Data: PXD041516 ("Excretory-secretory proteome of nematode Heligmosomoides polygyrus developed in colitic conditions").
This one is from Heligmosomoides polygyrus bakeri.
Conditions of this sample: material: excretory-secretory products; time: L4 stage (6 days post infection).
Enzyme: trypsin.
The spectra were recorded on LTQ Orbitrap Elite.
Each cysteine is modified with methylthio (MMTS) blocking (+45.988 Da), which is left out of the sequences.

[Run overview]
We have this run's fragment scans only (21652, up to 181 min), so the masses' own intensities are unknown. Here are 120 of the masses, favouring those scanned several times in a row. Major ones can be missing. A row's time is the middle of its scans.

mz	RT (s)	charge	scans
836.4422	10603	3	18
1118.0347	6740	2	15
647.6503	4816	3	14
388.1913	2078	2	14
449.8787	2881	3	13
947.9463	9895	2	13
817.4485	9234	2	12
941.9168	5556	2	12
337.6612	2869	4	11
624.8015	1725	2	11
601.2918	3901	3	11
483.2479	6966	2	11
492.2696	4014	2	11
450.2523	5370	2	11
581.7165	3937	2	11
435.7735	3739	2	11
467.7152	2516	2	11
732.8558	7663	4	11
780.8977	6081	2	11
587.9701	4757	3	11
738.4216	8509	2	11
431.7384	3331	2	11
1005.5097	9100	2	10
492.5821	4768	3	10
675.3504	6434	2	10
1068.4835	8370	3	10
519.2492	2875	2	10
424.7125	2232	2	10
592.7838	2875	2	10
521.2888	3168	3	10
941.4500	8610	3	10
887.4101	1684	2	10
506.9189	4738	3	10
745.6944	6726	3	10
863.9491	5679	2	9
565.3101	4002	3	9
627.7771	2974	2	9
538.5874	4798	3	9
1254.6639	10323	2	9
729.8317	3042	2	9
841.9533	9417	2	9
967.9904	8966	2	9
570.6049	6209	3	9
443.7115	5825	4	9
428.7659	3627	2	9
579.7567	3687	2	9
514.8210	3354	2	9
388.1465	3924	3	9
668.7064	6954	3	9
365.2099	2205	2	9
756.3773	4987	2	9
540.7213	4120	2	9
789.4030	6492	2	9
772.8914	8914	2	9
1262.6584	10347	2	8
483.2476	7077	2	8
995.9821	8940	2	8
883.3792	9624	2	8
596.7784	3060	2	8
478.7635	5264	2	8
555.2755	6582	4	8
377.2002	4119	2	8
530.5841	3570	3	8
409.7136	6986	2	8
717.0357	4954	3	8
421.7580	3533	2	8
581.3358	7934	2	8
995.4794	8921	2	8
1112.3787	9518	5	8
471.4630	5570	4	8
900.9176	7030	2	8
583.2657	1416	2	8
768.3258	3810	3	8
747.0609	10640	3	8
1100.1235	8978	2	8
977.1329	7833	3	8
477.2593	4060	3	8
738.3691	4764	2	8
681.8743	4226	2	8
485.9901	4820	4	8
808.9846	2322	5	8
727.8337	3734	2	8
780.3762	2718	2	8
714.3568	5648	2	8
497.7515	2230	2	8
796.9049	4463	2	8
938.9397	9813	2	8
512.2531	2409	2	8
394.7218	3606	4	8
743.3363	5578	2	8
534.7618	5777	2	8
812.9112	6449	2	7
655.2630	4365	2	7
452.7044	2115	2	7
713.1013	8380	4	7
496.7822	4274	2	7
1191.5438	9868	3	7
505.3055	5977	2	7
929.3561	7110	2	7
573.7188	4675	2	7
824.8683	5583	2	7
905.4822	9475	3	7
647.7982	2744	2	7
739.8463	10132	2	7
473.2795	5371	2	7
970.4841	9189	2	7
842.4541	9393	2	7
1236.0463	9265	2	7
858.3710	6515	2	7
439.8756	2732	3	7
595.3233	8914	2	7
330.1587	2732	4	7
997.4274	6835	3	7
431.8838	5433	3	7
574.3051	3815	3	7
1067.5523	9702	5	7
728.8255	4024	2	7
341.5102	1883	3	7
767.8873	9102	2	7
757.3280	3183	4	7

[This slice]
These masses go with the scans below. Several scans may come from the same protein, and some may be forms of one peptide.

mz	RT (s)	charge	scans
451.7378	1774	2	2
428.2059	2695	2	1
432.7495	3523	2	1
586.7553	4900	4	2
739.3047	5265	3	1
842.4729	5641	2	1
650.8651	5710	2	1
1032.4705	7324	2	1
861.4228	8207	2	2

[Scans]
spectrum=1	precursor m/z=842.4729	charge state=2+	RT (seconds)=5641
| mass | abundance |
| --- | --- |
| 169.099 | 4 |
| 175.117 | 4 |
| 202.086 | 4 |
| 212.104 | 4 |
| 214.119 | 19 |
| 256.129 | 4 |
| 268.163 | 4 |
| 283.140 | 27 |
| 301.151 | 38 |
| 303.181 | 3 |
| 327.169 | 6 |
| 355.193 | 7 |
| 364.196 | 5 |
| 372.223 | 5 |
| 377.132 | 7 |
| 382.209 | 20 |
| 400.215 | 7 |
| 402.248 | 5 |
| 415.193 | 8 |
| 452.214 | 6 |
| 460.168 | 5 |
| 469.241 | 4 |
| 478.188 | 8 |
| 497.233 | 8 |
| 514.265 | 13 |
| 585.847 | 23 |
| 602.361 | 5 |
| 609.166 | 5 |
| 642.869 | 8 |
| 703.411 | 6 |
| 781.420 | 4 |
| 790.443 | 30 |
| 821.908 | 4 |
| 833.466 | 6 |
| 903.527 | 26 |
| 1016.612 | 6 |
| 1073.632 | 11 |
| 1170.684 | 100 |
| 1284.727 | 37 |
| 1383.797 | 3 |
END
Peptide: VNSVNPGLISTSIVQR
Confidence: 99%
Protein: Zgc:101858 (HPBE_LOCUS15558, A0A3P8BDV2)
Peak labels:
| m/z | ion |
|---|---|
| 175.117 | y1+ |
| 212.104 | NP internal |
| 214.119 | b2+ |
| 283.140 | b3-H2O+ |
| 301.151 | b3+ |
| 303.181 | y2+ |
| 382.209 | b4-H2O+ |
| 402.248 | y3+ |
| 415.193 | NSVN internal |
| 497.233 | b5-NH3+ |
| 514.265 | b5+ |
| 585.847 | y11++ |
| 602.361 | y5+ |
| 642.869 | y12++ |
| 703.411 | y6+ |
| 781.420 | b8+ |
| 790.443 | y7+ |
| 833.466 | precursor-H2O++ |
| 903.527 | y8+ |
| 1016.612 | y9+ |
| 1073.632 | y10+ |
| 1170.684 | y11+ |
| 1284.727 | y12+ |
| 1383.797 | y13+ |

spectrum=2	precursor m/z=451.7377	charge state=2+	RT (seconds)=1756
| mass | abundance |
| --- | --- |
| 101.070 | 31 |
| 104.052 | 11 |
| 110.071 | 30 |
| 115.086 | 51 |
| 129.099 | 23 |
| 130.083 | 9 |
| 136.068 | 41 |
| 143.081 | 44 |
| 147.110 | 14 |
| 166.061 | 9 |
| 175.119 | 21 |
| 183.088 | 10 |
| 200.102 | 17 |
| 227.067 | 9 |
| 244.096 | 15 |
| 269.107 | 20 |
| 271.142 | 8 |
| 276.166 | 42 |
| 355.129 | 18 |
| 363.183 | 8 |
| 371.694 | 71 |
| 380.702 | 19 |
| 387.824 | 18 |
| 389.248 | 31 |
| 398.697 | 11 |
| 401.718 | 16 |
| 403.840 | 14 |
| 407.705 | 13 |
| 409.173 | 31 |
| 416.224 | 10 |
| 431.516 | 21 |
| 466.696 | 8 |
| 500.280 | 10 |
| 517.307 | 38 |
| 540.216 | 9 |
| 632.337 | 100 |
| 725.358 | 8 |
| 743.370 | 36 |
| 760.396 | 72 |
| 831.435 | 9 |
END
Peptide: AAQDQLTR
Confidence: 99%
Protein: Zgc:101858 (HPBE_LOCUS15558, A0A3P8BDV2)
Peak labels:
| m/z | ion |
|---|---|
| 101.070 | imm(Q) |
| 115.086 | a2+ |
| 143.081 | b2+ |
| 175.119 | y1+ |
| 200.102 | AQ internal |
| 271.142 | b3+ |
| 276.166 | y2+ |
| 371.694 | y6-H2O++ |
| 380.702 | y6++ |
| 389.248 | y3+ |
| 407.705 | y7-NH3++ |
| 416.224 | y7++ |
| 500.280 | y4-NH3+ |
| 517.307 | y4+ |
| 632.337 | y5+ |
| 743.370 | y6-NH3+ |
| 760.396 | y6+ |
| 831.435 | y7+ |

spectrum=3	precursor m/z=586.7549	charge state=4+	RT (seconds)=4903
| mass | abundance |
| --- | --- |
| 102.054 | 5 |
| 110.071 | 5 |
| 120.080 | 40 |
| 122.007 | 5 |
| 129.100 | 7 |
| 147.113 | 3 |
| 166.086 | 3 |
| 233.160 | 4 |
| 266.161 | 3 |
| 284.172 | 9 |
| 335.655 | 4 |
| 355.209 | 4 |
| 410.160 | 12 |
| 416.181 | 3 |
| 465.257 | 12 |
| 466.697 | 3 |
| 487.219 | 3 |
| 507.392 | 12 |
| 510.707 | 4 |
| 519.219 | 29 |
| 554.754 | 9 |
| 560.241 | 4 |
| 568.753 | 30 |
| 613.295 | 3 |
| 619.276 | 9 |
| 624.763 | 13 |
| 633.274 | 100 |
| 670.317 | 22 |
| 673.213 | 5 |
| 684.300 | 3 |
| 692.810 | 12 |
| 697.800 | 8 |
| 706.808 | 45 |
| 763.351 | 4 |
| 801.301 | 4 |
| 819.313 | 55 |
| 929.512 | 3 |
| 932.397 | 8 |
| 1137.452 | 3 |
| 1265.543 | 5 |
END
Peptide: KDGDAPHNSDVEFICGEEAHK
Confidence: 99%
Protein: Sushi domain-containing protein (HPBE_LOCUS4420, A0A183FDQ9)
Peak labels:
| m/z | ion |
|---|---|
| 102.054 | imm(E) |
| 110.071 | imm(H) |
| 120.080 | imm(F) |
| 147.113 | y1+ |
| 266.161 | y2-H2O+ |
| 284.172 | y2+ |
| 355.209 | y3+ |
| 410.160 | y7++ |
| 416.181 | b4+ |
| 487.219 | b5+ |
| 510.707 | b10-NH3++ |
| 519.219 | b10++ |
| 560.241 | b11-NH3++ |
| 568.753 | b11++ |
| 613.295 | y5+ |
| 624.763 | b12-NH3++ |
| 633.274 | b12++ |
| 670.317 | y6+ |
| 697.800 | b13-H2O++ |
| 706.808 | b13++ |
| 763.351 | b14++ |
| 801.301 | y7-H2O+ |
| 819.313 | y7+ |
| 932.397 | y8+ |
| 1265.543 | b12+ |

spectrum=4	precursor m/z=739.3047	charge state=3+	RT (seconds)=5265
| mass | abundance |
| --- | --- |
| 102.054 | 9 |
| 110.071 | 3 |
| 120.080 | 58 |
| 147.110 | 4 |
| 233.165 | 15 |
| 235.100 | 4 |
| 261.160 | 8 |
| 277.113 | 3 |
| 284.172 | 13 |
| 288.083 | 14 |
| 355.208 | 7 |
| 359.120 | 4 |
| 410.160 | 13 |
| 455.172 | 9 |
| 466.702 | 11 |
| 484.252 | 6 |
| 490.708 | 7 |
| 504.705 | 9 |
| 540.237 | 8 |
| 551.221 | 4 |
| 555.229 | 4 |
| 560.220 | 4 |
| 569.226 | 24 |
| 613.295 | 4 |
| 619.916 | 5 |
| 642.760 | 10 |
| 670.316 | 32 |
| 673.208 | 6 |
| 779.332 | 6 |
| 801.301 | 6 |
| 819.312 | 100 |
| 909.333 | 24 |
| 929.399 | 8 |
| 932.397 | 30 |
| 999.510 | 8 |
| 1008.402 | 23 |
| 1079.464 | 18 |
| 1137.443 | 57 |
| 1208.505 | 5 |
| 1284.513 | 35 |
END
Compared with scan 3, the neutral mass is about 128.10 Da lighter. Recurring here: that scan's y2+, y3+, y5+, y6+, y7+, y7++ and y8+. Shifted by that mass, divided by the ion's charge: scan 3's b4+ to 288.083 (b3+ here), b5+ to 359.120 (b4+ here), b10++ to 455.172 (b9++ here), b11++ to 504.705 (b10++ here), b12+ to 1137.443 (b11+ here).
Peptide: DGDAPHNSDVEFICGEEAHK
Confidence: 99%
Protein: Sushi domain-containing protein (HPBE_LOCUS4420, A0A183FDQ9)
Peak labels:
| m/z | ion |
|---|---|
| 102.054 | imm(E) |
| 110.071 | imm(H) |
| 120.080 | imm(F) |
| 233.165 | FI-CO internal |
| 261.160 | FI internal |
| 284.172 | y2+ |
| 288.083 | b3+ |
| 355.208 | y3+ |
| 359.120 | b4+ |
| 410.160 | y7++ |
| 455.172 | b9++ |
| 466.702 | y8++ |
| 484.252 | y4+ |
| 504.705 | b10++ |
| 540.237 | y9++ |
| 551.221 | PHNSD internal |
| 560.220 | b11-H2O++ |
| 569.226 | b11++ |
| 613.295 | y5+ |
| 642.760 | b12++ |
| 670.316 | y6+ |
| 801.301 | y7-H2O+ |
| 819.312 | y7+ |
| 909.333 | b9+ |
| 929.399 | y16++ |
| 932.397 | y8+ |
| 1008.402 | b10+ |
| 1079.464 | y9+ |
| 1137.443 | b11+ |
| 1208.505 | y10+ |
| 1284.513 | b12+ |

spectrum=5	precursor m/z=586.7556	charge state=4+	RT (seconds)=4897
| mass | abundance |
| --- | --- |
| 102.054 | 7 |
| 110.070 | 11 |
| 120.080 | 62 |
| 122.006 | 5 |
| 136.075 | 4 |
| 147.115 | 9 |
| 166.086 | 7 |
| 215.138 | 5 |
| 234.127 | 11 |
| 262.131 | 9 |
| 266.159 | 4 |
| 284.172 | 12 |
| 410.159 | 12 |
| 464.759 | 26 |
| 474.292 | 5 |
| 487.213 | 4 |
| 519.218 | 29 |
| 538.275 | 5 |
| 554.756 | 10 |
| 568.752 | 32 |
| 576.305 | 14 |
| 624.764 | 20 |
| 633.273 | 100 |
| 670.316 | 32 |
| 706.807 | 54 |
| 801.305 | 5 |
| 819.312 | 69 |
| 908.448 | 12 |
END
Same precursor as scan 3 and at about the same time. Shared peaks include that scan's b11++, b12++, b13++, y1+, y2+, y6+, y7+ and y7++.
Peptide: KDGDAPHNSDVEFICGEEAHK
Confidence: 90%
Protein: Sushi domain-containing protein (HPBE_LOCUS4420, A0A183FDQ9)
Peak labels:
| m/z | ion |
|---|---|
| 102.054 | imm(E) |
| 110.070 | imm(H) |
| 120.080 | imm(F) |
| 147.115 | y1+ |
| 266.159 | y2-H2O+ |
| 284.172 | y2+ |
| 410.159 | y7++ |
| 487.213 | b5+ |
| 519.218 | b10++ |
| 568.752 | b11++ |
| 624.764 | b12-NH3++ |
| 633.273 | b12++ |
| 670.316 | y6+ |
| 706.807 | b13++ |
| 801.305 | y7-H2O+ |
| 819.312 | y7+ |

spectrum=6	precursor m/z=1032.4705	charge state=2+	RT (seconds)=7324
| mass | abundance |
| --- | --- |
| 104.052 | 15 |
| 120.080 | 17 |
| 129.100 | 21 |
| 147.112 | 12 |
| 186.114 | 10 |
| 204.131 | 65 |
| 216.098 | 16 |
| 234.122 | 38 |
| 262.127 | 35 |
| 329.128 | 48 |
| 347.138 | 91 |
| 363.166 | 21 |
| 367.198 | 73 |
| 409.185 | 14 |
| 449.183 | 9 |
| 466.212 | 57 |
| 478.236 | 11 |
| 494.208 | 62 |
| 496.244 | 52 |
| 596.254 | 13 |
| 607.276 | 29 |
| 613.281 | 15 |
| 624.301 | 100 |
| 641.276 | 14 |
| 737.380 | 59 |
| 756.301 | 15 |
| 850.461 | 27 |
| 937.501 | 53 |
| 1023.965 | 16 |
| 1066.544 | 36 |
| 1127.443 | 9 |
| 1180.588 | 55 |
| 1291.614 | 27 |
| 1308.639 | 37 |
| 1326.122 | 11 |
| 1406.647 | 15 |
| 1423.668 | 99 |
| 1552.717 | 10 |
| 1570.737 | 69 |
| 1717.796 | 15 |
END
Peptide: MTNFFDQNESLIQEYGK
Confidence: 99%
Protein: Hsp90 chaperone protein kinase-targeting subunit (HPBE_LOCUS13718, A0A183FYJ0)
Peak labels:
| m/z | ion |
|---|---|
| 104.052 | imm(M) |
| 120.080 | imm(F) |
| 147.112 | y1+ |
| 204.131 | y2+ |
| 216.098 | TN internal |
| 329.128 | b3-H2O+ |
| 347.138 | b3+ |
| 363.166 | TNF internal |
| 367.198 | y3+ |
| 409.185 | NFF internal |
| 466.212 | a4+ |
| 478.236 | y4-H2O+ |
| 494.208 | b4+ |
| 496.244 | y4+ |
| 607.276 | y5-NH3+ |
| 613.281 | a5+ |
| 624.301 | y5+ |
| 641.276 | b5+ |
| 737.380 | y6+ |
| 756.301 | b6+ |
| 850.461 | y7+ |
| 937.501 | y8+ |
| 1023.965 | precursor-NH3++ |
| 1066.544 | y9+ |
| 1127.443 | b9+ |
| 1180.588 | y10+ |
| 1291.614 | y11-NH3+ |
| 1308.639 | y11+ |
| 1406.647 | y12-NH3+ |
| 1423.668 | y12+ |
| 1552.717 | y13-H2O+ |
| 1570.737 | y13+ |
| 1717.796 | y14+ |

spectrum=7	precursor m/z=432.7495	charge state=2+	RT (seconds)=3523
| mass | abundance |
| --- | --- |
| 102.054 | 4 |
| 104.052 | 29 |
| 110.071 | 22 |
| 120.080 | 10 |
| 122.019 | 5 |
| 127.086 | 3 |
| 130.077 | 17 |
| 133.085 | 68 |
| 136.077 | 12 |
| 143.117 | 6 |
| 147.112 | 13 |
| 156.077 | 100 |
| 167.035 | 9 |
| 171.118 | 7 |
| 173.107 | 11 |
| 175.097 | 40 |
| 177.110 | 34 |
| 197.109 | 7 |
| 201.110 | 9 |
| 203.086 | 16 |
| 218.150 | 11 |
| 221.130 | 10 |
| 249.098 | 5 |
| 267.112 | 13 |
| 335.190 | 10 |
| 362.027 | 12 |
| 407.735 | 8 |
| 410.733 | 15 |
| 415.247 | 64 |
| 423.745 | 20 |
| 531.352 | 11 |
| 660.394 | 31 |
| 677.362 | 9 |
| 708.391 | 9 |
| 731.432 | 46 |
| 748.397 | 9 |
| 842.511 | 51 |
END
Peptide: MAEKKQK via the M+2 peak
Confidence: 95%
Protein: Hsp90 chaperone protein kinase-targeting subunit (HPBE_LOCUS13718, A0A183FYJ0)
Peak labels:
| m/z | ion |
|---|---|
| 102.054 | imm(E) |
| 104.052 | imm(M) |
| 147.112 | y1+ |
| 203.086 | b2+ |
| 531.352 | y4+ |
| 660.394 | y5+ |
| 731.432 | y6+ |

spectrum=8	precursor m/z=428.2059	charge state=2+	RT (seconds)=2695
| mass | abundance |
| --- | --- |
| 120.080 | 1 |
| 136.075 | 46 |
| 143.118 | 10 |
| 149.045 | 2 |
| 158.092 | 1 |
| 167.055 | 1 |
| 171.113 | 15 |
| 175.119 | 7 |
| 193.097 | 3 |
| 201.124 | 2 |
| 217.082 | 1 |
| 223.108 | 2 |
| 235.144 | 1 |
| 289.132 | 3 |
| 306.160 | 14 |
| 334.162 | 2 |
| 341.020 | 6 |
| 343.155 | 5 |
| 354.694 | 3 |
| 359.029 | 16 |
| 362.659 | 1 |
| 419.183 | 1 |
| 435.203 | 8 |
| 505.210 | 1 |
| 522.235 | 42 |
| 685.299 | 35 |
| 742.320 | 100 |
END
Peptide: LGYSEMR
Confidence: 99%
Protein: Sushi domain-containing protein (HPBE_LOCUS4420, A0A183FDQ9)
Peak labels:
| m/z | ion |
|---|---|
| 136.075 | imm(Y) |
| 143.118 | a2+ |
| 158.092 | y1-NH3+ |
| 171.113 | b2+ |
| 175.119 | y1+ |
| 217.082 | SE internal |
| 289.132 | y2-NH3+ |
| 306.160 | y2+ |
| 343.155 | y5++ |
| 362.659 | y6-H2O++ |
| 435.203 | y3+ |
| 505.210 | y4-NH3+ |
| 522.235 | y4+ |
| 685.299 | y5+ |
| 742.320 | y6+ |

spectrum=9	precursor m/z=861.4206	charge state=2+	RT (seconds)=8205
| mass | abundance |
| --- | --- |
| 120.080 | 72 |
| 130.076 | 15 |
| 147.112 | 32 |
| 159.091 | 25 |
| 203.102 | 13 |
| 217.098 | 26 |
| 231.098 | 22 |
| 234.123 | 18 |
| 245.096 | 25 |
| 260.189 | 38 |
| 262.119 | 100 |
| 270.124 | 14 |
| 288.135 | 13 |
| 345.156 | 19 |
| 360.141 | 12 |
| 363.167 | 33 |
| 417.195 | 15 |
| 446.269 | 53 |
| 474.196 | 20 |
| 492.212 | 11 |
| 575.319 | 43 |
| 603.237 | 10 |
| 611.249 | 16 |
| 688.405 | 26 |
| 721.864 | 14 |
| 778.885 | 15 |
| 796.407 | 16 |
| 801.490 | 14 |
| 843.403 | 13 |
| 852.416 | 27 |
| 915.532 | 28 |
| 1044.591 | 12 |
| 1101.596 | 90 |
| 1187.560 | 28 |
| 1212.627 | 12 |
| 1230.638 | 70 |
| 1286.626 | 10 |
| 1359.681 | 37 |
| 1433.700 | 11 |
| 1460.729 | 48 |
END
Peptide: FNTEEGENLLEWIK
Confidence: 99%
Protein: Calponin-homology (CH) domain-containing protein (HPBE_LOCUS354, A0A183F2J2)
Peak labels:
| m/z | ion |
|---|---|
| 120.080 | imm(F) |
| 147.112 | y1+ |
| 159.091 | imm(W) |
| 203.102 | TE-CO internal |
| 231.098 | TE internal |
| 234.123 | a2+ |
| 262.119 | b2+ |
| 345.156 | b3-H2O+ |
| 360.141 | TEE internal |
| 363.167 | b3+ |
| 474.196 | b4-H2O+ |
| 492.212 | b4+ |
| 575.319 | y4+ |
| 603.237 | b5-H2O+ |
| 688.405 | y5+ |
| 721.864 | y12-H2O++ |
| 778.885 | y13-H2O++ |
| 801.490 | y6+ |
| 852.416 | precursor-H2O++ |
| 915.532 | y7+ |
| 1101.596 | y9+ |
| 1212.627 | y10-H2O+ |
| 1230.638 | y10+ |
| 1359.681 | y11+ |
| 1460.729 | y12+ |

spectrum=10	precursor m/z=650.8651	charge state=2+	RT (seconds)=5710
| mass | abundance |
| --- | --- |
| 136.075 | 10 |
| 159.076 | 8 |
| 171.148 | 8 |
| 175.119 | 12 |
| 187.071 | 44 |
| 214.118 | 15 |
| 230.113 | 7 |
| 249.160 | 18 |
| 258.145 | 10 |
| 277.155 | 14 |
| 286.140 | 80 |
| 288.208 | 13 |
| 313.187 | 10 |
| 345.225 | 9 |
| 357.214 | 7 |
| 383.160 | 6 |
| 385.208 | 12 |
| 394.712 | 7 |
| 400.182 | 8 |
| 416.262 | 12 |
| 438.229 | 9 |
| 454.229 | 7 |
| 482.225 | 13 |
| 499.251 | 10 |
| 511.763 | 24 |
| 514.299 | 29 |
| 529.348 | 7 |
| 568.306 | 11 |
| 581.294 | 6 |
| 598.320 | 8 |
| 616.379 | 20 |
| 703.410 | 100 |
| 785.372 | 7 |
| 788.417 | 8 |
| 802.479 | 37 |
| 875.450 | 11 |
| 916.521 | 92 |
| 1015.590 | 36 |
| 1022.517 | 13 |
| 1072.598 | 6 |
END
Peptide: GEVVNVSSIAGLR
Confidence: 99%
Protein: Zgc:101858 (HPBE_LOCUS15558, A0A3P8BDV2)
Peak labels:
| m/z | ion |
|---|---|
| 159.076 | a2+ |
| 175.119 | y1+ |
| 187.071 | b2+ |
| 214.118 | VN internal |
| 258.145 | a3+ |
| 286.140 | b3+ |
| 313.187 | VVN internal |
| 345.225 | y3+ |
| 357.214 | a4+ |
| 385.208 | b4+ |
| 416.262 | y4+ |
| 482.225 | b5-NH3+ |
| 499.251 | b5+ |
| 529.348 | y5+ |
| 581.294 | b6-NH3+ |
| 598.320 | b6+ |
| 616.379 | y6+ |
| 703.410 | y7+ |
| 802.479 | y8+ |
| 916.521 | y9+ |
| 1015.590 | y10+ |

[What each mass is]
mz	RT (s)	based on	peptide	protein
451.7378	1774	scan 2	AAQDQLTR	Zgc:101858 (A0A3P8BDV2)
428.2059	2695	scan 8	LGYSEMR	Sushi domain-containing protein (A0A183FDQ9)
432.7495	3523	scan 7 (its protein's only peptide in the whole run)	MAEKKQK via the M+2 peak	Hsp90 chaperone protein kinase-targeting subunit (A0A183FYJ0) (rests on one peptide)
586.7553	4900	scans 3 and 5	KDGDAPHNSDVEFICGEEAHK	Sushi domain-containing protein (A0A183FDQ9)
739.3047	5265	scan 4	DGDAPHNSDVEFICGEEAHK	Sushi domain-containing protein (A0A183FDQ9)
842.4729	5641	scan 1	VNSVNPGLISTSIVQR	Zgc:101858 (A0A3P8BDV2)
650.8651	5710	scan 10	GEVVNVSSIAGLR	Zgc:101858 (A0A3P8BDV2)
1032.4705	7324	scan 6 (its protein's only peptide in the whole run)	MTNFFDQNESLIQEYGK	Hsp90 chaperone protein kinase-targeting subunit (A0A183FYJ0) (rests on one peptide)
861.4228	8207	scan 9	FNTEEGENLLEWIK	Calponin-homology (CH) domain-containing protein (A0A183F2J2)

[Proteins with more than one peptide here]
- Scans 1, 2 and 10: 3 peptides of Zgc:101858 (HPBE_LOCUS15558, A0A3P8BDV2). These scans cover residues 45-57, 72-79 and 92-107 of its 245 residues.
- Scans 3, 4, 5 and 8: 3 peptides of Sushi domain-containing protein (HPBE_LOCUS4420, A0A183FDQ9). These scans cover residues 109-115 and 121-141 of its 203 residues.
- Scans 6 and 7: 2 peptides of Hsp90 chaperone protein kinase-targeting subunit (HPBE_LOCUS13718, A0A183FYJ0). These scans cover residues 41-47 and 116-132 of its 337 residues.